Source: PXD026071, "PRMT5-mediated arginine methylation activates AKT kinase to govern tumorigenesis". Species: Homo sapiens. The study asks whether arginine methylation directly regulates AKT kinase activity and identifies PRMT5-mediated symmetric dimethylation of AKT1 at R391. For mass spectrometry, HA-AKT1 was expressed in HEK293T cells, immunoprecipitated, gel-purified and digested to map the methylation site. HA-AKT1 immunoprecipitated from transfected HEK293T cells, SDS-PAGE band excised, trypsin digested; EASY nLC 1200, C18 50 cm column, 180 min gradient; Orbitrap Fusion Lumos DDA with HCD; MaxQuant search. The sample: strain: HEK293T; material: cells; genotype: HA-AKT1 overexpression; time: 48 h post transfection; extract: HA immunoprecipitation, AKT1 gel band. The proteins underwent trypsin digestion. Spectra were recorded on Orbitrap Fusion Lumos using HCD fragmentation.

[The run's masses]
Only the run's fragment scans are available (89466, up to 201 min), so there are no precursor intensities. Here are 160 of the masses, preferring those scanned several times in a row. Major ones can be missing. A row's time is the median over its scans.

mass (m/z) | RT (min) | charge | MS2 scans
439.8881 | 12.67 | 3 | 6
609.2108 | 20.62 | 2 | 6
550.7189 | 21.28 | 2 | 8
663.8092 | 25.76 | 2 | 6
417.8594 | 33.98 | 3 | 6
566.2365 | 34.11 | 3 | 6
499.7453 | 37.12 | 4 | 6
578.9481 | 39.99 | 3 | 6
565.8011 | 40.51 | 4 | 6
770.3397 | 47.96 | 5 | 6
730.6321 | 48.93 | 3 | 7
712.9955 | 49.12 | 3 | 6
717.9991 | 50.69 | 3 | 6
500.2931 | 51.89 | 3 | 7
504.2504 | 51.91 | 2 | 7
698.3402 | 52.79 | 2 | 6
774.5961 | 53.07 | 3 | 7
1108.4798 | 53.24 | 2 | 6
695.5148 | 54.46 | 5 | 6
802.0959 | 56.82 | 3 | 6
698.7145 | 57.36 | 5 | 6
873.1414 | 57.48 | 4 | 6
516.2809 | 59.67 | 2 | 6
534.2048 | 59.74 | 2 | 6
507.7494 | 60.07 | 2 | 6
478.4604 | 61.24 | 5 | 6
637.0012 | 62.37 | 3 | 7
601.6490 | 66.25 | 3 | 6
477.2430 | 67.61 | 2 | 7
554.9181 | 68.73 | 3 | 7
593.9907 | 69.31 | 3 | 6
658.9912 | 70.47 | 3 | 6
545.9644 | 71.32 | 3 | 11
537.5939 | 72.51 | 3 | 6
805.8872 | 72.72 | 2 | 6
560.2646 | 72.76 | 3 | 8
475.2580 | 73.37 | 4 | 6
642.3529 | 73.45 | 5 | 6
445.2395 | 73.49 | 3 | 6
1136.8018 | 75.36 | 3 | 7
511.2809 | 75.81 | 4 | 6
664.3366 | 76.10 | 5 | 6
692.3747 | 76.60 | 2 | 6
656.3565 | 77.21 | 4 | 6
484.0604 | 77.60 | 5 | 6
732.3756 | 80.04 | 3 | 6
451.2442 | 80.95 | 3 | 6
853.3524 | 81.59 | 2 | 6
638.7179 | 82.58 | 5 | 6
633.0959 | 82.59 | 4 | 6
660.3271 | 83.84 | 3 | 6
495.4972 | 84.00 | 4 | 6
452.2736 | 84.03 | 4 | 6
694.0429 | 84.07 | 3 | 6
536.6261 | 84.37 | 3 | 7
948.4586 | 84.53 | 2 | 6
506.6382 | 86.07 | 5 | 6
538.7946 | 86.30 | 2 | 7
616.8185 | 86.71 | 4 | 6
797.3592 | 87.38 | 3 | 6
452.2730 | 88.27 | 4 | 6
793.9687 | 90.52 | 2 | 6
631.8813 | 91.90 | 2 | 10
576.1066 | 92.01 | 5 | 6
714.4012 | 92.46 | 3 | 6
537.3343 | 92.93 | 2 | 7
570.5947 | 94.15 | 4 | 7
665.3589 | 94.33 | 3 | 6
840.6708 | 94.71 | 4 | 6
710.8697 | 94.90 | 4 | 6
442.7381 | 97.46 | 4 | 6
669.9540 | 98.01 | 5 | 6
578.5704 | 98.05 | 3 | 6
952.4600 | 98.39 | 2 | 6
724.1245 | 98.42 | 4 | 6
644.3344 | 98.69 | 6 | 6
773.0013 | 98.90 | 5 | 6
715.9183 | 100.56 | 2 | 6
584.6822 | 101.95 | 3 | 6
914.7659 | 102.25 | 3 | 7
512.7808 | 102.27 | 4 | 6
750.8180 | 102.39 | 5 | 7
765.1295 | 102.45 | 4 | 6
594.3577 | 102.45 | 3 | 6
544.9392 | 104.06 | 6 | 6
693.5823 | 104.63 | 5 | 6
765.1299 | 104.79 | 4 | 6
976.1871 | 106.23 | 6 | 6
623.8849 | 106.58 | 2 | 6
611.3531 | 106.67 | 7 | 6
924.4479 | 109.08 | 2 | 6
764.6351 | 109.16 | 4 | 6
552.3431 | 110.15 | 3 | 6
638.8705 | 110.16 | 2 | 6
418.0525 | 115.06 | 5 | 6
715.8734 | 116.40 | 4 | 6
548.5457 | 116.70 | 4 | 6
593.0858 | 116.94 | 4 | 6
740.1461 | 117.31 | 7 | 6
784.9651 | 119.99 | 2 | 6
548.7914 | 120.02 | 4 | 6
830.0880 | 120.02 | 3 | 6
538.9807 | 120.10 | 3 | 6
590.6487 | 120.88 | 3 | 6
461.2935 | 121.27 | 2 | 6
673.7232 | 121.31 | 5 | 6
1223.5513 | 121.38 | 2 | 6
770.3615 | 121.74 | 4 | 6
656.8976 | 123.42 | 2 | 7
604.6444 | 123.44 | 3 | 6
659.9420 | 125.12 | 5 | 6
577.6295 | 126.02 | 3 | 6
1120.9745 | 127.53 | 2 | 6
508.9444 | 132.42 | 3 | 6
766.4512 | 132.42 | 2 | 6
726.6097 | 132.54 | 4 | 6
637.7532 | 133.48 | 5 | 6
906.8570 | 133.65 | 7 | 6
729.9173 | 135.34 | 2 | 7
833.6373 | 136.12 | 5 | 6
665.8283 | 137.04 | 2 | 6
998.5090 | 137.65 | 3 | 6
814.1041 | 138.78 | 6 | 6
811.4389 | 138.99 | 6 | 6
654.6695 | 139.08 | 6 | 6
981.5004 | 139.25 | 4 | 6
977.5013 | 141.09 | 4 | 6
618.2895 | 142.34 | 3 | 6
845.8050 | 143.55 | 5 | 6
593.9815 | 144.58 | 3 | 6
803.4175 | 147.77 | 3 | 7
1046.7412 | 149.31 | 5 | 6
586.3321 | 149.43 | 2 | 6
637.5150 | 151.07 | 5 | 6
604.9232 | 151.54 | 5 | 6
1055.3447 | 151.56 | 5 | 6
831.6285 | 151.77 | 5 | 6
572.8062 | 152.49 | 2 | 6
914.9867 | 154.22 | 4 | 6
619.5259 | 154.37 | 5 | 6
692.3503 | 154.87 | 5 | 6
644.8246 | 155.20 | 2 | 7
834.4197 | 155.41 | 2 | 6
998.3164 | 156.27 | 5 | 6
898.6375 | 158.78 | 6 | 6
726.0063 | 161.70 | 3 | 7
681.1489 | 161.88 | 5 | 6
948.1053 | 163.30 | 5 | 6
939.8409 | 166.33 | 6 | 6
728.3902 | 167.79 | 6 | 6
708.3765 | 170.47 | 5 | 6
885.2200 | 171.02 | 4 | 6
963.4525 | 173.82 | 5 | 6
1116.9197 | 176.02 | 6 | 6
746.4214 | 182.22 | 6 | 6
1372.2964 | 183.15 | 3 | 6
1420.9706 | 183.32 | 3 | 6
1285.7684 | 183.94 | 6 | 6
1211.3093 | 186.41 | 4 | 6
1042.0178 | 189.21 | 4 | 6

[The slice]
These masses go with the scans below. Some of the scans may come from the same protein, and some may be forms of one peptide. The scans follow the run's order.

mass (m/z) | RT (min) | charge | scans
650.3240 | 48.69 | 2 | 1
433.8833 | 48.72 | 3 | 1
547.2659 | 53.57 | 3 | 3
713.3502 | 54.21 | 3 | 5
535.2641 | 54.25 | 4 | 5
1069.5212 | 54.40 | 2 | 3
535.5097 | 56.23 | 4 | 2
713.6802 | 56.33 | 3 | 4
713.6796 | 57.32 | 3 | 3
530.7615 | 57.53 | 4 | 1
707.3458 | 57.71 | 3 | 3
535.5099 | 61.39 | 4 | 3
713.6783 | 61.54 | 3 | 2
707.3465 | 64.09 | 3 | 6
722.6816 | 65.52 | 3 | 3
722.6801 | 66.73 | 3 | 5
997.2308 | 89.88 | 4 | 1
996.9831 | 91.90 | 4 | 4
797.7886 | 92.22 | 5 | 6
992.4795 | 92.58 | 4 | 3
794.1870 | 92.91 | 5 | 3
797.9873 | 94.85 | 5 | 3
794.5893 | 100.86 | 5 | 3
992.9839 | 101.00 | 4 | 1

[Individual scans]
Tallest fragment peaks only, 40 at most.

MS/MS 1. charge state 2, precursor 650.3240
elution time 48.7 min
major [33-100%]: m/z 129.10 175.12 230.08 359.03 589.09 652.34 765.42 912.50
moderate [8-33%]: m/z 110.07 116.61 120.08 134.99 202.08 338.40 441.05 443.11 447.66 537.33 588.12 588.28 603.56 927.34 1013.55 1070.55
Putative peptide: NDGTFIGYKER (0.99)
Source protein: RAC-alpha serine/threonine-protein kinase (AKT1, P31749)
What each peak is:
* 120.08 = imm. F
* 175.12 = y1
* 202.08 = a2
* 230.08 = b2
* 652.34 = y5
* 765.42 = y6
* 912.50 = y7
* 1013.55 = y8
* 1070.55 = y9

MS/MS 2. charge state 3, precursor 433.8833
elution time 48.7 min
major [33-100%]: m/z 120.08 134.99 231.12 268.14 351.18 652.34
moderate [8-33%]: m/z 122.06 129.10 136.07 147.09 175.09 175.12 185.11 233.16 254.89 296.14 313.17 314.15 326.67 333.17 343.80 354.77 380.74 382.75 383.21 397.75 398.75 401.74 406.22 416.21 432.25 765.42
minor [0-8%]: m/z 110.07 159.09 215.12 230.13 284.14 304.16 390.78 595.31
Same neutral mass as scan 1, in a different charge state and at about the same time. Shared peaks include that scan's y1, y5 and y6.
Putative peptide: NDGTFIGYKER (0.99)
Source protein: RAC-alpha serine/threonine-protein kinase (AKT1, P31749)
What each peak is:
* 120.08 = imm. F
* 136.07 = imm. Y
* 175.12 = y1
* 304.16 = y2
* 326.67 = y5(2+)
* 383.21 = y6(2+)
* 432.25 = y3
* 595.31 = y4
* 652.34 = y5
* 765.42 = y6

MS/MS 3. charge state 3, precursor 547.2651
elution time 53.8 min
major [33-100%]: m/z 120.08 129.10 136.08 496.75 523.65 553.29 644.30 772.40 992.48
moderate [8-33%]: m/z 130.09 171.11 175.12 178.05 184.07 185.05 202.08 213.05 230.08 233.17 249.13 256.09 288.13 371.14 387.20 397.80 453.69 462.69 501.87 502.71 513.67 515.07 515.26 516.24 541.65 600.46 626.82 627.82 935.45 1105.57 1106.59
Relative to scan 1, this peptide measures about 340.14 Da heavier. The peaks in common include that scan's b2. Shifted by that mass: that scan's y1 to 515.26 (y4 here), y5 to 992.48 (y8 here), y6 to 1105.57 (y9 here).
Putative peptide: NDGTFIGYKERPQD (0.99)
Source protein: RAC-alpha serine/threonine-protein kinase (AKT1, P31749)
What each peak is:
* 120.08 = imm. F
* 136.08 = imm. Y
* 171.11 = internal IG
* 202.08 = a2
* 213.05 = b2-17
* 230.08 = b2
* 249.13 = y4-18(2+)
* 496.75 = y8(2+)
* 515.26 = y4
* 553.29 = y9(2+)
* 626.82 = y10(2+)
* 644.30 = y5
* 772.40 = y6
* 935.45 = y7
* 992.48 = y8
* 1105.57 = y9

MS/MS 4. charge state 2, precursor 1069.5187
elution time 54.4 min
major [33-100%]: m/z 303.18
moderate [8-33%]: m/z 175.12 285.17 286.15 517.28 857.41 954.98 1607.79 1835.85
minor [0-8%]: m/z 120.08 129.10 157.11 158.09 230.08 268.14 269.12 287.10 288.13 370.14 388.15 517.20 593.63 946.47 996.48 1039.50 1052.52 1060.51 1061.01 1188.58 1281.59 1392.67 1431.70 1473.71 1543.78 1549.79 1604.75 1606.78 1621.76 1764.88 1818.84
Putative peptide: NDGTFIGYKERPQDVDQR (0.90)
Source protein: RAC-alpha serine/threonine-protein kinase (AKT1, P31749)
What each peak is:
* 120.08 = imm. F
* 157.11 = y1-18
* 158.09 = y1-17
* 175.12 = y1
* 230.08 = b2
* 285.17 = y2-18
* 286.15 = y2-17
* 287.10 = b3
* 303.18 = y2
* 370.14 = b4-18
* 388.15 = b4
* 517.20 = b5-18
* 517.28 = y4
* 857.41 = y7
* 946.47 = y16-17(2+)
* 954.98 = y16(2+)
* 996.48 = b9
* 1060.51 = precursor-18(2+)
* 1061.01 = precursor-17(2+)
* 1473.71 = y12-17
* 1604.75 = b14-17
* 1621.76 = b14
* 1818.84 = b16-17
* 1835.85 = b16

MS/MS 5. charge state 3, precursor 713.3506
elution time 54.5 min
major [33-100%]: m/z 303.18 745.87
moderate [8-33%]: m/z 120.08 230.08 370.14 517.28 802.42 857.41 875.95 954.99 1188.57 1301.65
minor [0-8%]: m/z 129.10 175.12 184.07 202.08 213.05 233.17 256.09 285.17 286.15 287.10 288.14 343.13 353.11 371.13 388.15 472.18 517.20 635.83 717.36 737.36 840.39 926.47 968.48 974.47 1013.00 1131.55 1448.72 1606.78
The same neutral mass as scan 4, in a different charge state and at about the same time. Shared peaks include scan 4's b2, b3, b4, y1, y2, y4, y7 and y16(2+).
Putative peptide: NDGTFIGYKERPQDVDQR (0.99)
Source protein: RAC-alpha serine/threonine-protein kinase (AKT1, P31749)
What each peak is:
* 120.08 = imm. F
* 175.12 = y1
* 202.08 = a2
* 213.05 = b2-17
* 230.08 = b2
* 285.17 = y2-18
* 286.15 = y2-17
* 287.10 = b3
* 303.18 = y2
* 370.14 = b4-18
* 371.13 = b4-17
* 388.15 = b4
* 517.20 = b5-18
* 517.28 = y4
* 635.83 = y10(2+)
* 717.36 = y11(2+)
* 737.36 = y12-17(2+)
* 745.87 = y12(2+)
* 802.42 = y13(2+)
* 840.39 = y7-17
* 857.41 = y7
* 875.95 = y14(2+)
* 926.47 = y15(2+)
* 954.99 = y16(2+)

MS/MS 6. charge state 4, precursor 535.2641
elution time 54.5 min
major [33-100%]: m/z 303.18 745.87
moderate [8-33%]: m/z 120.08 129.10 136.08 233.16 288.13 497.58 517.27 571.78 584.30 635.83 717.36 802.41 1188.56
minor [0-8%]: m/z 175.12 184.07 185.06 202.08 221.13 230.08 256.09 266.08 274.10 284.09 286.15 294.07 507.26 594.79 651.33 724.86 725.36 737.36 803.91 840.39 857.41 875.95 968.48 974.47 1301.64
The same neutral mass as scan 5, at another charge and at about the same time. Recurring here: scan 5's y2, y4, y7, y10(2+), y11(2+), y12(2+), y13(2+) and y14(2+).
Putative peptide: NDGTFIGYKERPQDVDQR (0.99)
Source protein: RAC-alpha serine/threonine-protein kinase (AKT1, P31749)
What each peak is:
* 120.08 = imm. F
* 136.08 = imm. Y
* 175.12 = y1
* 202.08 = a2
* 230.08 = b2
* 256.09 = internal DGT-18
* 274.10 = internal DGT
* 286.15 = y2-17
* 303.18 = y2
* 497.58 = y12(3+)
* 507.26 = y8(2+)
* 517.27 = y4
* 571.78 = y9(2+)
* 584.30 = y14(3+)
* 635.83 = y10(2+)
* 717.36 = y11(2+)
* 737.36 = y12-17(2+)
* 745.87 = y12(2+)
* 802.41 = y13(2+)
* 840.39 = y7-17
* 857.41 = y7
* 875.95 = y14(2+)

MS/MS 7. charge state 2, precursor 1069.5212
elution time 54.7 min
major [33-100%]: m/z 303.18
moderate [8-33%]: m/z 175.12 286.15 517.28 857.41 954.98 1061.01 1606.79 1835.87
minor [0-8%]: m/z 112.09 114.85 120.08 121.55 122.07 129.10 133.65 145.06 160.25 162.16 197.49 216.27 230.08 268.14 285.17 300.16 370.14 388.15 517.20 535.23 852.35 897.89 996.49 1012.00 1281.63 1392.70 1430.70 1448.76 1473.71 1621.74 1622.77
Same neutral mass as scan 6, at another charge and at about the same time. Shared peaks include that scan's b2, y1, y2, y4 and y7.
Putative peptide: NDGTFIGYKERPQDVDQR (0.90)
Source protein: RAC-alpha serine/threonine-protein kinase (AKT1, P31749)
What each peak is:
* 112.09 = imm. R-17
* 120.08 = imm. F
* 175.12 = y1
* 230.08 = b2
* 285.17 = y2-18
* 286.15 = y2-17
* 303.18 = y2
* 370.14 = b4-18
* 388.15 = b4
* 517.20 = b5-18
* 517.28 = y4
* 857.41 = y7
* 954.98 = y16(2+)
* 996.49 = b9
* 1061.01 = precursor-17(2+)
* 1281.63 = b11
* 1473.71 = y12-17
* 1621.74 = b14
* 1835.87 = b16

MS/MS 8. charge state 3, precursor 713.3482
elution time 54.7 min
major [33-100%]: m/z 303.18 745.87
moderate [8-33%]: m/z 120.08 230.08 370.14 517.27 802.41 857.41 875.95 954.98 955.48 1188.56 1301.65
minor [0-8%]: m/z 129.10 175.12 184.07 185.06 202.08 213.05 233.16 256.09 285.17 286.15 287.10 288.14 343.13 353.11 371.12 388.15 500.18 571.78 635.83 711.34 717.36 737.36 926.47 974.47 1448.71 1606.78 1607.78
Same neutral mass as scan 4, at another charge and at about the same time. Recurring here: that scan's b2, b3, b4, y1, y2, y4, y7 and y16(2+).
Putative peptide: NDGTFIGYKERPQDVDQR (0.99)
Source protein: RAC-alpha serine/threonine-protein kinase (AKT1, P31749)
What each peak is:
* 120.08 = imm. F
* 175.12 = y1
* 202.08 = a2
* 213.05 = b2-17
* 230.08 = b2
* 285.17 = y2-18
* 286.15 = y2-17
* 287.10 = b3
* 303.18 = y2
* 370.14 = b4-18
* 371.12 = b4-17
* 388.15 = b4
* 517.27 = y4
* 571.78 = y9(2+)
* 635.83 = y10(2+)
* 717.36 = y11(2+)
* 737.36 = y12-17(2+)
* 745.87 = y12(2+)
* 802.41 = y13(2+)
* 857.41 = y7
* 875.95 = y14(2+)
* 926.47 = y15(2+)
* 954.98 = y16(2+)
* 955.48 = y16(2+) isotope

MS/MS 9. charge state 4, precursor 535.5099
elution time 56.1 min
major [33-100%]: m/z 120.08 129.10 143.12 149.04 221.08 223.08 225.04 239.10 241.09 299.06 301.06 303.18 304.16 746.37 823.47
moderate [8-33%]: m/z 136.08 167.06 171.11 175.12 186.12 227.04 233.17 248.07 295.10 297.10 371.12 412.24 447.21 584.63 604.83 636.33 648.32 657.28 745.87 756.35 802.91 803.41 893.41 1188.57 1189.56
Putative peptide: NDGTFIGYKERPQDVDQ[Deamidated]R (0.50) / NDGTFIGYKERPQ[Deamidated]DVDQR (0.35)
Source protein: RAC-alpha serine/threonine-protein kinase (AKT1, P31749)
What each peak is (first sequence):
* 120.08 = imm. F
* 136.08 = imm. Y
* 175.12 = y1
* 304.16 = y2
* 371.12 = b4-17
* 584.63 = y14(3+)
* 636.33 = y10(2+)
* 746.37 = y12(2+)
* 802.91 = y13(2+)
* 803.41 = y13(2+) isotope

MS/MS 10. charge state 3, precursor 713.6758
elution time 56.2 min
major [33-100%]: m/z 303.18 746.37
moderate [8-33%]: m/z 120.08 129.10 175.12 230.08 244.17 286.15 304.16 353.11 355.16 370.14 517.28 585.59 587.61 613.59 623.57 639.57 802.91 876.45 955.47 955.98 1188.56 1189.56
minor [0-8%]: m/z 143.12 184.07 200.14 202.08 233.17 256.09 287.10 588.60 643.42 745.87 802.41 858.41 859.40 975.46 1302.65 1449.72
Relative to scan 5, this peptide measures about 0.98 Da heavier. The peaks in common include scan 5's b2, b3, y1, y2 and y4. Shifted by that mass, divided by the ion's charge: that scan's y7 to 858.41, y12(2+) to 746.37, y13(2+) to 802.91, y14(2+) to 876.45, y16(2+) to 955.47.
Putative peptide: NDGTFIGYKERPQ[Deamidated]DVDQR (0.95)
Source protein: RAC-alpha serine/threonine-protein kinase (AKT1, P31749)
What each peak is:
* 120.08 = imm. F
* 175.12 = y1
* 202.08 = a2
* 230.08 = b2
* 286.15 = y2-17
* 287.10 = b3
* 303.18 = y2
* 370.14 = b4-18
* 517.28 = y4
* 746.37 = y12(2+)
* 802.91 = y13(2+)
* 858.41 = y7
* 876.45 = y14(2+)
* 955.47 = y16(2+)

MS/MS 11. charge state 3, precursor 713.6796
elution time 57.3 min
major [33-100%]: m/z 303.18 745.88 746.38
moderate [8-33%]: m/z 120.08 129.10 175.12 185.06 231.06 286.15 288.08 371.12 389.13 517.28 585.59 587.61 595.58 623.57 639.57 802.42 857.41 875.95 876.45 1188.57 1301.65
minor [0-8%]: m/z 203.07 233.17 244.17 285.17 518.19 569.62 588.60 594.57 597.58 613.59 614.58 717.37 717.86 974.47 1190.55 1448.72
The same precursor as scan 10. A modification may sit on another residue here, which would move the fragments between the two sites. The peaks in common include scan 10's y1, y2 and y4.
Putative peptide: N[Deamidated]DGTFIGYKERPQDVDQR (0.98)
Source protein: RAC-alpha serine/threonine-protein kinase (AKT1, P31749)
What each peak is:
* 120.08 = imm. F
* 175.12 = y1
* 203.07 = a2
* 231.06 = b2
* 285.17 = y2-18
* 286.15 = y2-17
* 288.08 = b3
* 303.18 = y2
* 371.12 = b4-18
* 389.13 = b4
* 517.28 = y4
* 518.19 = b5-18
* 717.37 = y11(2+)
* 717.86 = y11(2+) isotope
* 745.88 = y12(2+)
* 746.38 = y12(2+) isotope
* 802.42 = y13(2+)
* 857.41 = y7
* 875.95 = y14(2+)
* 876.45 = y14(2+) isotope

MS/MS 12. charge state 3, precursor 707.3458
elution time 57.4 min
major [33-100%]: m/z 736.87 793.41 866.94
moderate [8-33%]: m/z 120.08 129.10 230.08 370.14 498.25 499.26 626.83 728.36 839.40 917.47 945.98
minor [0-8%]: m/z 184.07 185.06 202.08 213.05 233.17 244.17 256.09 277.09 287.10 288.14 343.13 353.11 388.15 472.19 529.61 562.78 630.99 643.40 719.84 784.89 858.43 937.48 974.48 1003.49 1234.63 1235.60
Relative to scan 8, the neutral mass is about 18.01 Da lighter. The peaks in common include scan 8's b2, b3 and b4. Moved by the same mass, divided by the ion's charge: scan 8's y4 to 499.26, y7 to 839.40, y9(2+) to 562.78, y10(2+) to 626.83, y12(2+) to 736.87.
Putative peptide: NDGTFIGYKERPQDVD[Dehydrated]QR (0.85)
Source protein: RAC-alpha serine/threonine-protein kinase (AKT1, P31749)
What each peak is:
* 120.08 = imm. F
* 202.08 = a2
* 213.05 = b2-17
* 230.08 = b2
* 287.10 = b3
* 370.14 = b4-18
* 388.15 = b4
* 498.25 = y8(2+)
* 499.26 = y4
* 562.78 = y9(2+)
* 626.83 = y10(2+)
* 630.99 = y16(3+)
* 728.36 = y12-17(2+)
* 736.87 = y12(2+)
* 784.89 = y13-17(2+)
* 793.41 = y13(2+)
* 839.40 = y7
* 858.43 = y14-17(2+)
* 866.94 = y14(2+)
* 917.47 = y15(2+)
* 945.98 = y16(2+)
* 1003.49 = y17(2+)
* 1234.63 = y10-18

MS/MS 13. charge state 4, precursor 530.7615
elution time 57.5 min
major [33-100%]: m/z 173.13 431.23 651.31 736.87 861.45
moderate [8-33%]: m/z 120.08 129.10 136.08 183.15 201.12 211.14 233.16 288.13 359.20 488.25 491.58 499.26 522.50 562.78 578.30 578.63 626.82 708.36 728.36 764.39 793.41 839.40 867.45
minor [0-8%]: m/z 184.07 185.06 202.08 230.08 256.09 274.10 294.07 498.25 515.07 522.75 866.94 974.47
The same neutral mass as scan 12, in a different charge state and at about the same time. Recurring here: that scan's y4, y7, y8(2+), y9(2+), y10(2+), y12(2+), y13(2+) and y14(2+).
Putative peptide: NDGTFIGYKERPQDVD[Dehydrated]QR (0.80)
Source protein: RAC-alpha serine/threonine-protein kinase (AKT1, P31749), if the peptide is right
What each peak is:
* 120.08 = imm. F
* 136.08 = imm. Y
* 202.08 = a2
* 230.08 = b2
* 256.09 = internal DGT-18
* 274.10 = internal DGT
* 491.58 = y12(3+)
* 498.25 = y8(2+)
* 499.26 = y4
* 562.78 = y9(2+)
* 578.30 = y14(3+)
* 578.63 = y14(3+) isotope
* 626.82 = y10(2+)
* 708.36 = y11(2+)
* 728.36 = y12-17(2+)
* 736.87 = y12(2+)
* 793.41 = y13(2+)
* 839.40 = y7
* 866.94 = y14(2+)
* 867.45 = y14(2+) isotope

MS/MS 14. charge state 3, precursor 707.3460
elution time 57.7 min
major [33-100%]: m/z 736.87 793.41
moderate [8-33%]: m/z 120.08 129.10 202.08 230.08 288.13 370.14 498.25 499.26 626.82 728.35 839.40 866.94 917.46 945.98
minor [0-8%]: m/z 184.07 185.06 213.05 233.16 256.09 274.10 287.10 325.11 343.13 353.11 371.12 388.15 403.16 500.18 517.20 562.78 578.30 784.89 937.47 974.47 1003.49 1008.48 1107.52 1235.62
Same precursor as scan 12 and at about the same time. The peaks in common include scan 12's y9(2+), y10(2+), y12(2+), y13(2+), y14(2+), y15(2+), y16(2+) and y17(2+).
Putative peptide: NDGTFIGYKERPQDVD[Dehydrated]QR (0.80)
Source protein: RAC-alpha serine/threonine-protein kinase (AKT1, P31749), if the peptide is right
What each peak is:
* 120.08 = imm. F
* 202.08 = a2
* 213.05 = b2-17
* 230.08 = b2
* 256.09 = internal DGT-18
* 274.10 = internal DGT
* 287.10 = b3
* 370.14 = b4-18
* 371.12 = b4-17
* 388.15 = b4
* 498.25 = y8(2+)
* 499.26 = y4
* 517.20 = b5-18
* 562.78 = y9(2+)
* 626.82 = y10(2+)
* 728.35 = y12-17(2+)
* 736.87 = y12(2+)
* 784.89 = y13-17(2+)
* 793.41 = y13(2+)
* 839.40 = y7
* 866.94 = y14(2+)
* 917.46 = y15(2+)
* 937.47 = y16-17(2+)
* 945.98 = y16(2+)
* 1003.49 = y17(2+)
* 1107.52 = b10-18
* 1235.62 = y10-17

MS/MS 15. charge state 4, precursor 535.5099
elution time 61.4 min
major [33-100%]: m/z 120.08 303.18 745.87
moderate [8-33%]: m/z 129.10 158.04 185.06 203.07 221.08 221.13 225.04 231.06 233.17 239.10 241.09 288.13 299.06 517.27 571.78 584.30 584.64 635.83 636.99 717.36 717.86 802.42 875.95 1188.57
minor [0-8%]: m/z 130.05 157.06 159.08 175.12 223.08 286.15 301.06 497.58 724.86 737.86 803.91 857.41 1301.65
The same neutral mass as scan 10, at another charge, but 5 min later. A modification may sit on another residue here, which would move the fragments between the two sites. Recurring here: that scan's y1, y2 and y4.
Putative peptide: N[Deamidated]DGTFIGYKERPQDVDQR (0.95)
Source protein: RAC-alpha serine/threonine-protein kinase (AKT1, P31749)
What each peak is:
* 120.08 = imm. F
* 159.08 = internal GT
* 175.12 = y1
* 203.07 = a2
* 231.06 = b2
* 286.15 = y2-17
* 303.18 = y2
* 497.58 = y12(3+)
* 517.27 = y4
* 571.78 = y9(2+)
* 584.30 = y14(3+)
* 584.64 = y14(3+) isotope
* 635.83 = y10(2+)
* 636.99 = y16(3+)
* 717.36 = y11(2+)
* 717.86 = y11(2+) isotope
* 745.87 = y12(2+)
* 802.42 = y13(2+)
* 857.41 = y7
* 875.95 = y14(2+)

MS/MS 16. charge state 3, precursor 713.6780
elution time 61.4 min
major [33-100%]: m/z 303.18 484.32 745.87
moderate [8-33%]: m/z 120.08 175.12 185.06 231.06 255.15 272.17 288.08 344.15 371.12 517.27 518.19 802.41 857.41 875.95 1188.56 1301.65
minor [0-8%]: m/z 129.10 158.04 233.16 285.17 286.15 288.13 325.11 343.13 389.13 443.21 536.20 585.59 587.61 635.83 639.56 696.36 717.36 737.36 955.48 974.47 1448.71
Same neutral mass as scan 15, in a different charge state and at about the same time. Recurring here: scan 15's y2, y4, y7, y10(2+), y11(2+), y12(2+), y13(2+) and y14(2+).
Putative peptide: N[Deamidated]DGTFIGYKERPQDVDQR (0.98)
Source protein: RAC-alpha serine/threonine-protein kinase (AKT1, P31749)
What each peak is:
* 120.08 = imm. F
* 175.12 = y1
* 231.06 = b2
* 285.17 = y2-18
* 286.15 = y2-17
* 288.08 = b3
* 303.18 = y2
* 371.12 = b4-18
* 389.13 = b4
* 517.27 = y4
* 518.19 = b5-18
* 536.20 = b5
* 635.83 = y10(2+)
* 717.36 = y11(2+)
* 737.36 = y12-17(2+)
* 745.87 = y12(2+)
* 802.41 = y13(2+)
* 857.41 = y7
* 875.95 = y14(2+)

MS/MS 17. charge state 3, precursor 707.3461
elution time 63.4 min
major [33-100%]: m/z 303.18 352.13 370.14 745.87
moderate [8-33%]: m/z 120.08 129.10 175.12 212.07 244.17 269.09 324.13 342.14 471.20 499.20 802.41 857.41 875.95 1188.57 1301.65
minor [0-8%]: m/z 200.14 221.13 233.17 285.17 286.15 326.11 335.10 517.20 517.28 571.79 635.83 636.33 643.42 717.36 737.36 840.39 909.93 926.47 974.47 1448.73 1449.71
Compared with scan 8, this peptide measures about 18.01 Da lighter. Shared peaks include scan 8's y7, y9(2+), y10(2+), y11(2+), y12(2+), y13(2+), y14(2+) and y15(2+). Shifted by that mass: that scan's b2 to 212.07, b3 to 269.09, b4 to 370.14.
Putative peptide: ND[Dehydrated]GTFIGYKERPQDVDQR (0.85)
Source protein: RAC-alpha serine/threonine-protein kinase (AKT1, P31749)
What each peak is:
* 120.08 = imm. F
* 175.12 = y1
* 212.07 = b2
* 269.09 = b3
* 285.17 = y2-18
* 286.15 = y2-17
* 303.18 = y2
* 342.14 = a4
* 352.13 = b4-18
* 370.14 = b4
* 499.20 = b5-18
* 517.20 = b5
* 517.28 = y4
* 571.79 = y9(2+)
* 635.83 = y10(2+)
* 636.33 = y10(2+) isotope
* 717.36 = y11(2+)
* 737.36 = y12-17(2+)
* 745.87 = y12(2+)
* 802.41 = y13(2+)
* 840.39 = y7-17
* 857.41 = y7
* 875.95 = y14(2+)
* 926.47 = y15(2+)

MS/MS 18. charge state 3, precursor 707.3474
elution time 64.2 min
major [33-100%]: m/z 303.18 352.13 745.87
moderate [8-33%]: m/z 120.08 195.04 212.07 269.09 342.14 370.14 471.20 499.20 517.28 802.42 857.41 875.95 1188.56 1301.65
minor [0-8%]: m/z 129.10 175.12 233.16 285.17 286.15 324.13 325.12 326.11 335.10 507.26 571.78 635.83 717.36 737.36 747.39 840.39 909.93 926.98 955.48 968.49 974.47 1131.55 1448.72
The same precursor as scan 17. Recurring here: scan 17's y4, y7, y9(2+), y10(2+), y11(2+), y12(2+), y13(2+) and y14(2+).
Putative peptide: ND[Dehydrated]GTFIGYKERPQDVDQR (0.90)
Source protein: RAC-alpha serine/threonine-protein kinase (AKT1, P31749)
What each peak is:
* 120.08 = imm. F
* 175.12 = y1
* 195.04 = b2-17
* 212.07 = b2
* 269.09 = b3
* 285.17 = y2-18
* 286.15 = y2-17
* 303.18 = y2
* 342.14 = a4
* 352.13 = b4-18
* 370.14 = b4
* 499.20 = b5-18
* 507.26 = y8(2+)
* 517.28 = y4
* 571.78 = y9(2+)
* 635.83 = y10(2+)
* 717.36 = y11(2+)
* 737.36 = y12-17(2+)
* 745.87 = y12(2+)
* 802.42 = y13(2+)
* 840.39 = y7-17
* 857.41 = y7
* 875.95 = y14(2+)

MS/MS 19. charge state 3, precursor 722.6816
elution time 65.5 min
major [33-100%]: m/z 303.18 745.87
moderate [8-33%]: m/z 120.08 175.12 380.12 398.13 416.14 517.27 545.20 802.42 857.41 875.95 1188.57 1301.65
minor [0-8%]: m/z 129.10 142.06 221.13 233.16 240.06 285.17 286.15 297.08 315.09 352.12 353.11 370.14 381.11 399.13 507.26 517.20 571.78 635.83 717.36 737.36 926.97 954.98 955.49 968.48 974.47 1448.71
Compared with scan 5, the neutral mass is about 27.99 Da heavier. Shared peaks include that scan's y4, y7, y10(2+), y11(2+), y12(2+), y13(2+), y14(2+) and y16(2+). Moved by the same mass: that scan's b3 to 315.09, b4 to 416.14.
Putative peptide: [Formyl]-NDGTFIGYKERPQDVDQR (0.90)
Source protein: RAC-alpha serine/threonine-protein kinase (AKT1, P31749)
What each peak is:
* 120.08 = imm. F
* 175.12 = y1
* 240.06 = b2-18
* 285.17 = y2-18
* 286.15 = y2-17
* 297.08 = b3-18
* 303.18 = y2
* 315.09 = b3
* 398.13 = b4-18
* 416.14 = b4
* 507.26 = y8(2+)
* 517.27 = y4
* 545.20 = b5-18
* 571.78 = y9(2+)
* 635.83 = y10(2+)
* 717.36 = y11(2+)
* 737.36 = y12-17(2+)
* 745.87 = y12(2+)
* 802.42 = y13(2+)
* 857.41 = y7
* 875.95 = y14(2+)
* 954.98 = y16(2+)
* 955.49 = y16(2+) isotope

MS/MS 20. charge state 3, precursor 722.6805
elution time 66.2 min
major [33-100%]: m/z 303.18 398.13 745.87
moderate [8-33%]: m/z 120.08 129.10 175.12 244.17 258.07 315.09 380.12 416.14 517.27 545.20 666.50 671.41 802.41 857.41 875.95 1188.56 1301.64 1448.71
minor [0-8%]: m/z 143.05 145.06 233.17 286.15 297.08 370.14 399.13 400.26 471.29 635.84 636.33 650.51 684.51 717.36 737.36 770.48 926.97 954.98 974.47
Same precursor as scan 19. Shared peaks include scan 19's y4, y7, y10(2+), y11(2+), y12(2+), y13(2+), y14(2+) and y16(2+).
Putative peptide: [Formyl]-NDGTFIGYKERPQDVDQR (0.90)
Source protein: RAC-alpha serine/threonine-protein kinase (AKT1, P31749)
What each peak is:
* 120.08 = imm. F
* 143.05 = b1
* 175.12 = y1
* 258.07 = b2
* 286.15 = y2-17
* 297.08 = b3-18
* 303.18 = y2
* 315.09 = b3
* 398.13 = b4-18
* 416.14 = b4
* 517.27 = y4
* 545.20 = b5-18
* 635.84 = y10(2+)
* 636.33 = y10(2+) isotope
* 717.36 = y11(2+)
* 737.36 = y12-17(2+)
* 745.87 = y12(2+)
* 802.41 = y13(2+)
* 857.41 = y7
* 875.95 = y14(2+)
* 954.98 = y16(2+)

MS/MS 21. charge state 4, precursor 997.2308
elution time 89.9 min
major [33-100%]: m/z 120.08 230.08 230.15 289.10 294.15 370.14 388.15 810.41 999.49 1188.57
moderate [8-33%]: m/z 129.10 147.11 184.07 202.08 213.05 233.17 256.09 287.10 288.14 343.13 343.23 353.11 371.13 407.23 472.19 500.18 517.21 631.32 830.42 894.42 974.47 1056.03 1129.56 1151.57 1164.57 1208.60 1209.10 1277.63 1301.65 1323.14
Putative peptide: NDGTFIGYKERPQDVDQREAPLN[Deamidated]NFSVAQC[Carbamidomethyl]QLM[Oxidation]K (0.35) / NDGTFIGYKERPQDVDQ[Deamidated]REAPLNNFSVAQC[Carbamidomethyl]QLM[Oxidation]K (0.15) / NDGTFIGYKERPQ[Deamidated]DVDQREAPLNNFSVAQC[Carbamidomethyl]QLM[Oxidation]K (0.15) / NDGTFIGYKERPQDVDQREAPLNN[Deamidated]FSVAQC[Carbamidomethyl]QLM[Oxidation]K (0.10)
Source protein: RAC-alpha serine/threonine-protein kinase (AKT1, P31749), if the peptide is right
What each peak is (first sequence):
* 120.08 = imm. F
* 129.10 = y1-18
* 147.11 = y1
* 202.08 = a2
* 213.05 = b2-17
* 230.08 = b2
* 230.15 = y2-64
* 287.10 = b3
* 289.10 = internal QC[Carbamidomethyl]
* 294.15 = y2
* 343.23 = y3-64
* 370.14 = b4-18
* 388.15 = b4
* 407.23 = y3
* 517.21 = b5-18
* 631.32 = y5-64
* 830.42 = y7-64
* 894.42 = y7
* 1277.63 = y11-64
* 1323.14 = b23(2+)

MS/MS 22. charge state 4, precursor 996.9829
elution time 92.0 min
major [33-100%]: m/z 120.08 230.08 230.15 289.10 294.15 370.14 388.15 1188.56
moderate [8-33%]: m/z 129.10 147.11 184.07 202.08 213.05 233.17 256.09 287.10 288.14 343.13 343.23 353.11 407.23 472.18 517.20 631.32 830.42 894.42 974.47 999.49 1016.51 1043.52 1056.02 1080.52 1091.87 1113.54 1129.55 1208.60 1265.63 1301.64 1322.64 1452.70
Compared with scan 5, the neutral mass is about 1846.87 Da heavier. The peaks in common include that scan's b2, b3 and b4.
Putative peptide: NDGTFIGYKERPQDVDQREAPLNNFSVAQC[Carbamidomethyl]QLM[Oxidation]K (0.90)
Source protein: RAC-alpha serine/threonine-protein kinase (AKT1, P31749)
What each peak is:
* 120.08 = imm. F
* 129.10 = y1-18
* 147.11 = y1
* 202.08 = a2
* 213.05 = b2-17
* 230.08 = b2
* 230.15 = y2-64
* 287.10 = b3
* 289.10 = internal QC[Carbamidomethyl]
* 294.15 = y2
* 343.23 = y3-64
* 370.14 = b4-18
* 388.15 = b4
* 407.23 = y3
* 517.20 = b5-18
* 631.32 = y5-64
* 830.42 = y7-64
* 894.42 = y7
* 1016.51 = y9-64
* 1080.52 = y9
* 1265.63 = b22(2+)
* 1322.64 = b23(2+)

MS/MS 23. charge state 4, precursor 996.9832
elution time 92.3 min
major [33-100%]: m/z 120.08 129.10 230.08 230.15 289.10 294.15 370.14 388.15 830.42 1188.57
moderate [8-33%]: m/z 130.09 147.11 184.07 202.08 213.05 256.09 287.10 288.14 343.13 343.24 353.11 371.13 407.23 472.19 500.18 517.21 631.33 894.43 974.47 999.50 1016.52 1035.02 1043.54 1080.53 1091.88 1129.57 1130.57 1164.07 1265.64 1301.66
Same precursor as scan 22 and at about the same time. Recurring here: that scan's b2, b3, b4, y1, y2, y3, y7 and y9.
Putative peptide: NDGTFIGYKERPQDVDQREAPLNNFSVAQC[Carbamidomethyl]QLM[Oxidation]K (0.90)
Source protein: RAC-alpha serine/threonine-protein kinase (AKT1, P31749)
What each peak is:
* 120.08 = imm. F
* 129.10 = y1-18
* 130.09 = y1-17
* 147.11 = y1
* 202.08 = a2
* 213.05 = b2-17
* 230.08 = b2
* 230.15 = y2-64
* 287.10 = b3
* 289.10 = internal QC[Carbamidomethyl]
* 294.15 = y2
* 343.24 = y3-64
* 370.14 = b4-18
* 371.13 = b4-17
* 388.15 = b4
* 407.23 = y3
* 517.21 = b5-18
* 631.33 = y5-64
* 830.42 = y7-64
* 894.43 = y7
* 1016.52 = y9-64
* 1080.53 = y9

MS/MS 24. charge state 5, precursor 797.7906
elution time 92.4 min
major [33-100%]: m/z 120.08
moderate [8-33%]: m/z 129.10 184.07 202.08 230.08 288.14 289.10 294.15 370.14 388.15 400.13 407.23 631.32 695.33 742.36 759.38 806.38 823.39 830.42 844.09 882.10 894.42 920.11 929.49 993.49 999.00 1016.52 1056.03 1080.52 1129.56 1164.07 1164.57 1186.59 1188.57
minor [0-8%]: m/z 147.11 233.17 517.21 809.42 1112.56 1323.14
The same neutral mass as scan 23, at another charge and at about the same time. Shared peaks include that scan's b2, b4, y1, y2, y3, y7 and y9.
Putative peptide: NDGTFIGYKERPQDVDQREAPLNNFSVAQC[Carbamidomethyl]QLM[Oxidation]K (0.90)
Source protein: RAC-alpha serine/threonine-protein kinase (AKT1, P31749)
What each peak is:
* 120.08 = imm. F
* 129.10 = y1-18
* 147.11 = y1
* 202.08 = a2
* 230.08 = b2
* 289.10 = internal QC[Carbamidomethyl]
* 294.15 = y2
* 370.14 = b4-18
* 388.15 = b4
* 407.23 = y3
* 517.21 = b5-18
* 631.32 = y5-64
* 695.33 = y5
* 759.38 = y6-64
* 823.39 = y6
* 830.42 = y7-64
* 844.09 = b22(3+)
* 882.10 = b23(3+)
* 894.42 = y7
* 920.11 = b24(3+)
* 929.49 = y8-64
* 993.49 = y8
* 1016.52 = y9-64
* 1080.52 = y9

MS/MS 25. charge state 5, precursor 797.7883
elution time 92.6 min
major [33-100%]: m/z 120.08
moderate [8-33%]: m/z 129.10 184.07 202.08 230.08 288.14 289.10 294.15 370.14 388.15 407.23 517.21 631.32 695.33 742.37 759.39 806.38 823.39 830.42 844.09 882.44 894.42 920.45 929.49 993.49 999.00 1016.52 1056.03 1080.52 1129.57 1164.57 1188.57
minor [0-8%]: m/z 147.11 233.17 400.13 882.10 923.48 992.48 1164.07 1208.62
The same neutral mass as scan 23, at another charge and at about the same time. Shared peaks include that scan's b2, b4, y1, y2, y3, y7 and y9.
Putative peptide: NDGTFIGYKERPQDVDQREAPLNNFSVAQC[Carbamidomethyl]QLM[Oxidation]K (0.90)
Source protein: RAC-alpha serine/threonine-protein kinase (AKT1, P31749)
What each peak is:
* 120.08 = imm. F
* 129.10 = y1-18
* 147.11 = y1
* 202.08 = a2
* 230.08 = b2
* 289.10 = internal QC[Carbamidomethyl]
* 294.15 = y2
* 370.14 = b4-18
* 388.15 = b4
* 407.23 = y3
* 517.21 = b5-18
* 631.32 = y5-64
* 695.33 = y5
* 759.39 = y6-64
* 823.39 = y6
* 830.42 = y7-64
* 844.09 = b22(3+)
* 882.10 = b23(3+)
* 882.44 = b23(3+) isotope
* 894.42 = y7
* 929.49 = y8-64
* 993.49 = y8
* 1016.52 = y9-64
* 1080.52 = y9

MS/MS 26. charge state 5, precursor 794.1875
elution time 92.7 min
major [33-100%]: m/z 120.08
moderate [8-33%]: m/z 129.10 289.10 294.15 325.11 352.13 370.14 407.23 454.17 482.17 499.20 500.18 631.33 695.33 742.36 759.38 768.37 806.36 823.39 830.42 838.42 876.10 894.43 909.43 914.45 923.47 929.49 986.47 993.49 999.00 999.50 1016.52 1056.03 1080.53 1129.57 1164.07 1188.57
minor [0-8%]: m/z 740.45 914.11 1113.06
Putative peptide: ND[Dehydrated]GTFIGYKERPQDVDQREAPLNNFSVAQC[Carbamidomethyl]QLM[Oxidation]K (0.30) / NDGT[Dehydrated]FIGYKERPQDVDQREAPLNNFSVAQC[Carbamidomethyl]QLM[Oxidation]K (0.05)
Source protein: RAC-alpha serine/threonine-protein kinase (AKT1, P31749), if the peptide is right
What each peak is (first sequence):
* 120.08 = imm. F
* 129.10 = y1-18
* 289.10 = internal QC[Carbamidomethyl]
* 294.15 = y2
* 352.13 = b4-18
* 370.14 = b4
* 407.23 = y3
* 499.20 = b5-18
* 500.18 = b5-17
* 631.33 = y5-64
* 695.33 = y5
* 759.38 = y6-64
* 806.36 = y6-17
* 823.39 = y6
* 830.42 = y7-64
* 876.10 = b23(3+)
* 894.43 = y7
* 909.43 = b16(2+)
* 914.11 = b24(3+)
* 914.45 = b24(3+) isotope
* 929.49 = y8-64
* 993.49 = y8
* 1016.52 = y9-64
* 1080.53 = y9

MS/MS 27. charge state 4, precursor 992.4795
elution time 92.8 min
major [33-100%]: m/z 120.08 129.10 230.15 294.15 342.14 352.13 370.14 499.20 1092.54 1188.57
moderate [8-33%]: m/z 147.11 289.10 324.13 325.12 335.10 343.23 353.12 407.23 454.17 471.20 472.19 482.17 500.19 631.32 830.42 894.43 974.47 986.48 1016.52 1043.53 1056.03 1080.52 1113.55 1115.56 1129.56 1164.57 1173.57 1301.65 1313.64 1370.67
Putative peptide: ND[Dehydrated]GTFIGYKERPQDVDQREAPLNNFSVAQC[Carbamidomethyl]QLM[Oxidation]K (0.20) / NDGTFIGYKERPQDVD[Dehydrated]QREAPLNNFSVAQC[Carbamidomethyl]QLM[Oxidation]K (0.05) / NDGT[Dehydrated]FIGYKERPQDVDQREAPLNNFSVAQC[Carbamidomethyl]QLM[Oxidation]K (0.05)
Source protein: RAC-alpha serine/threonine-protein kinase (AKT1, P31749), if the peptide is right
What each peak is (first sequence):
* 120.08 = imm. F
* 129.10 = y1-18
* 147.11 = y1
* 230.15 = y2-64
* 294.15 = y2
* 342.14 = a4
* 343.23 = y3-64
* 352.13 = b4-18
* 370.14 = b4
* 407.23 = y3
* 499.20 = b5-18
* 631.32 = y5-64
* 830.42 = y7-64
* 1016.52 = y9-64
* 1080.52 = y9
* 1173.57 = y20-18(2+)
* 1313.64 = b23(2+)
* 1370.67 = b24(2+)

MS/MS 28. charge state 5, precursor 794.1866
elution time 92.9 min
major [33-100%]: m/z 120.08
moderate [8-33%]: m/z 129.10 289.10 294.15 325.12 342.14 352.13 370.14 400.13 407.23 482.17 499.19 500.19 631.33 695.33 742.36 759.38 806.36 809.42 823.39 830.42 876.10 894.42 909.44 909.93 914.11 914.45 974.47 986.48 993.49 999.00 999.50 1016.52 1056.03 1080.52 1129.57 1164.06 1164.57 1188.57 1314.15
Putative peptide: ND[Dehydrated]GTFIGYKERPQDVDQREAPLNNFSVAQC[Carbamidomethyl]QLM[Oxidation]K (0.30) / NDGT[Dehydrated]FIGYKERPQDVDQREAPLNNFSVAQC[Carbamidomethyl]QLM[Oxidation]K (0.05)
Source protein: RAC-alpha serine/threonine-protein kinase (AKT1, P31749), if the peptide is right
What each peak is (first sequence):
* 120.08 = imm. F
* 129.10 = y1-18
* 289.10 = internal QC[Carbamidomethyl]
* 294.15 = y2
* 342.14 = a4
* 352.13 = b4-18
* 370.14 = b4
* 407.23 = y3
* 499.19 = b5-18
* 631.33 = y5-64
* 695.33 = y5
* 759.38 = y6-64
* 806.36 = y6-17
* 823.39 = y6
* 830.42 = y7-64
* 876.10 = b23(3+)
* 894.42 = y7
* 914.11 = b24(3+)
* 914.45 = b24(3+) isotope
* 993.49 = y8
* 1016.52 = y9-64
* 1080.52 = y9

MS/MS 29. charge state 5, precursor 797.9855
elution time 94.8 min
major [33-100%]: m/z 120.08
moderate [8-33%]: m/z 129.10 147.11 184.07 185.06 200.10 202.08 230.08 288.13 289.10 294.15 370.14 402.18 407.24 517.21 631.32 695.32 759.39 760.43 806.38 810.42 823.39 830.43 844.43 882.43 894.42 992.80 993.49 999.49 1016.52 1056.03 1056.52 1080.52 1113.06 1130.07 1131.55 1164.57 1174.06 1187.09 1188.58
Putative peptide: NDGTFIGYKERPQDVDQREAPLN[Deamidated]NFSVAQC[Carbamidomethyl]QLM[Oxidation]K (0.20) / NDGTFIGYKERPQDVDQREAPLNN[Deamidated]FSVAQC[Carbamidomethyl]QLM[Oxidation]K (0.20) / NDGTFIGYKERPQDVDQREAPLNNFSVAQC[Carbamidomethyl]QLM[Oxidation]K via the M+1 peak (0.20) / NDGTFIGYKERPQDVDQ[Deamidated]REAPLNNFSVAQC[Carbamidomethyl]QLM[Oxidation]K (0.10)
Source protein: RAC-alpha serine/threonine-protein kinase (AKT1, P31749), if the peptide is right
What each peak is (first sequence):
* 120.08 = imm. F
* 129.10 = y1-18
* 147.11 = y1
* 200.10 = internal AQ
* 202.08 = a2
* 230.08 = b2
* 289.10 = internal QC[Carbamidomethyl]
* 294.15 = y2
* 370.14 = b4-18
* 402.18 = internal C[Carbamidomethyl]QL
* 407.24 = y3
* 517.21 = b5-18
* 631.32 = y5-64
* 695.32 = y5
* 759.39 = y6-64
* 823.39 = y6
* 830.43 = y7-64
* 882.43 = b23(3+)
* 894.42 = y7
* 993.49 = y8
* 1016.52 = y9-64
* 1080.52 = y9
* 1174.06 = y20-18(2+)

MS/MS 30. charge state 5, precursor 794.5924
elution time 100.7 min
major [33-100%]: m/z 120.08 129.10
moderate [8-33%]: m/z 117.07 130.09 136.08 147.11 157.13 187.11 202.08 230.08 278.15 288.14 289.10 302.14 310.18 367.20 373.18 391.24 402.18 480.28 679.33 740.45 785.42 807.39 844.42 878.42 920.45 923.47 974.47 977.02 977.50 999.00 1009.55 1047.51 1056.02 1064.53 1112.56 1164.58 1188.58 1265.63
Compared with scan 22, this peptide measures about 15.98 Da lighter. Recurring here: that scan's b2, b22(2+) and y1. Shifted by that mass: scan 22's y7 to 878.42, y9 to 1064.53.
Putative peptide: NDGTFIGYKERPQDVDQREAPLNNFSVAQC[Carbamidomethyl]QLMK (0.90)
Source protein: RAC-alpha serine/threonine-protein kinase (AKT1, P31749)
What each peak is:
* 120.08 = imm. F
* 129.10 = y1-18
* 130.09 = y1-17
* 136.08 = imm. Y
* 147.11 = y1
* 187.11 = internal SV
* 202.08 = a2
* 230.08 = b2
* 278.15 = y2
* 289.10 = internal QC[Carbamidomethyl]
* 391.24 = y3
* 402.18 = internal C[Carbamidomethyl]QL
* 679.33 = y5
* 807.39 = y6
* 878.42 = y7
* 977.50 = y8
* 1047.51 = y9-17
* 1064.53 = y9
* 1265.63 = b22(2+)

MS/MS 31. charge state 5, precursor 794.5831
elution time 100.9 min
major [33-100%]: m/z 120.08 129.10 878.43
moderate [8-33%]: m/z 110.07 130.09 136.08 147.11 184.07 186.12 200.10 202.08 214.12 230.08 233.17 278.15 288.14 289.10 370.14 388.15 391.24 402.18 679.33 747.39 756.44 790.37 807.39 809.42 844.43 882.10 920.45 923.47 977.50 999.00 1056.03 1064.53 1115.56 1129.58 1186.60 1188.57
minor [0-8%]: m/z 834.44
Same precursor as scan 30 and at about the same time. Recurring here: that scan's y1, y2, y3, y5, y6, y7, y8 and y9.
Putative peptide: NDGTFIGYKERPQDVDQREAPLNNFSVAQC[Carbamidomethyl]QLMK (0.90)
Source protein: RAC-alpha serine/threonine-protein kinase (AKT1, P31749)
What each peak is:
* 120.08 = imm. F
* 129.10 = y1-18
* 130.09 = y1-17
* 136.08 = imm. Y
* 147.11 = y1
* 200.10 = internal AQ
* 202.08 = a2
* 230.08 = b2
* 278.15 = y2
* 289.10 = internal QC[Carbamidomethyl]
* 370.14 = b4-18
* 388.15 = b4
* 391.24 = y3
* 402.18 = internal C[Carbamidomethyl]QL
* 679.33 = y5
* 807.39 = y6
* 878.43 = y7
* 882.10 = b23(3+)
* 977.50 = y8
* 1064.53 = y9

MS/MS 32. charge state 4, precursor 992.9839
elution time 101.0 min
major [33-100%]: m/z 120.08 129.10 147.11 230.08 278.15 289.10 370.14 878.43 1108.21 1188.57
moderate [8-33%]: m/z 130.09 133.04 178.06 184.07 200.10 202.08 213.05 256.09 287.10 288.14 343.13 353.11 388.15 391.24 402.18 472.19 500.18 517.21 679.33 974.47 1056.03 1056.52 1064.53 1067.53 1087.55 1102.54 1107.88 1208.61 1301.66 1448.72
The same neutral mass as scan 30, in a different charge state and at about the same time. Shared peaks include that scan's b2, y1, y2, y3, y5, y7 and y9.
Putative peptide: NDGTFIGYKERPQDVDQREAPLNNFSVAQC[Carbamidomethyl]QLMK (0.90)
Source protein: RAC-alpha serine/threonine-protein kinase (AKT1, P31749)
What each peak is:
* 120.08 = imm. F
* 129.10 = y1-18
* 130.09 = y1-17
* 133.04 = imm. C(cam)
* 147.11 = y1
* 200.10 = internal AQ
* 202.08 = a2
* 213.05 = b2-17
* 230.08 = b2
* 278.15 = y2
* 287.10 = b3
* 289.10 = internal QC[Carbamidomethyl]
* 370.14 = b4-18
* 388.15 = b4
* 391.24 = y3
* 402.18 = internal C[Carbamidomethyl]QL
* 517.21 = b5-18
* 679.33 = y5
* 878.43 = y7
* 1064.53 = y9
* 1067.53 = y18(2+)
* 1107.88 = y28(3+)
* 1108.21 = y28(3+) isotope

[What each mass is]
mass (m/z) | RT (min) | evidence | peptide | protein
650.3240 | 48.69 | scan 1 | NDGTFIGYKER | AKT1
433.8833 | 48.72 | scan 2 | NDGTFIGYKER | AKT1
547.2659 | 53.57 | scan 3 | NDGTFIGYKERPQD | AKT1
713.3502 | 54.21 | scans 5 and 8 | NDGTFIGYKERPQDVDQR | AKT1
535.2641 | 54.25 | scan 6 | NDGTFIGYKERPQDVDQR | AKT1
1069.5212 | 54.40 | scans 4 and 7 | NDGTFIGYKERPQDVDQR | AKT1
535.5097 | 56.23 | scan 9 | NDGTFIGYKERPQDVDQ[Deamidated]R (site uncertain) | AKT1
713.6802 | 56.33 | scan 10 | NDGTFIGYKERPQ[Deamidated]DVDQR | AKT1
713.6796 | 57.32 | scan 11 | N[Deamidated]DGTFIGYKERPQDVDQR | AKT1
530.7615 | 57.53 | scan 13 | NDGTFIGYKERPQDVD[Dehydrated]QR (uncertain) | AKT1, if the peptide is right
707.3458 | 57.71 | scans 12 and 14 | NDGTFIGYKERPQDVD[Dehydrated]QR | AKT1
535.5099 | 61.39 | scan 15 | N[Deamidated]DGTFIGYKERPQDVDQR | AKT1
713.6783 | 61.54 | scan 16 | N[Deamidated]DGTFIGYKERPQDVDQR | AKT1
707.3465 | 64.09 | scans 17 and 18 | ND[Dehydrated]GTFIGYKERPQDVDQR | AKT1
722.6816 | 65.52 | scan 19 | [Formyl]-NDGTFIGYKERPQDVDQR | AKT1
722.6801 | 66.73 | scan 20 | [Formyl]-NDGTFIGYKERPQDVDQR | AKT1
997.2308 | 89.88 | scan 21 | NDGTFIGYKERPQDVDQREAPLN[Deamidated]NFSVAQC[Carbamidomethyl]QLM[Oxidation]K (only a guess) | AKT1, if the peptide is right
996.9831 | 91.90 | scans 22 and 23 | NDGTFIGYKERPQDVDQREAPLNNFSVAQC[Carbamidomethyl]QLM[Oxidation]K | AKT1
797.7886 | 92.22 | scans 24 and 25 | NDGTFIGYKERPQDVDQREAPLNNFSVAQC[Carbamidomethyl]QLM[Oxidation]K | AKT1
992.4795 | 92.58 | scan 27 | ND[Dehydrated]GTFIGYKERPQDVDQREAPLNNFSVAQC[Carbamidomethyl]QLM[Oxidation]K (only a guess) | AKT1, if the peptide is right
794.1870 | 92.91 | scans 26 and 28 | ND[Dehydrated]GTFIGYKERPQDVDQREAPLNNFSVAQC[Carbamidomethyl]QLM[Oxidation]K (only a guess) | AKT1, if the peptide is right
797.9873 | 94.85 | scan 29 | NDGTFIGYKERPQDVDQREAPLN[Deamidated]NFSVAQC[Carbamidomethyl]QLM[Oxidation]K (only a guess) | AKT1, if the peptide is right
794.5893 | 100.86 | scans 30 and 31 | NDGTFIGYKERPQDVDQREAPLNNFSVAQC[Carbamidomethyl]QLMK | AKT1
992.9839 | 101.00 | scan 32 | NDGTFIGYKERPQDVDQREAPLNNFSVAQC[Carbamidomethyl]QLMK | AKT1

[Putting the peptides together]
- Scans 1, 2, 3, 4, 5, 6, 7, 8, 9, 10, 11, 12, 15, 16, 17, 18, 19, 20, 22, 23, 24, 25, 30, 31 and 32: 4 peptides of RAC-alpha serine/threonine-protein kinase (AKT1, P31749). These scans cover residues 31-64 of its 480 residues. Scans 13, 14, 21, 26, 27, 28 and 29 may belong here too.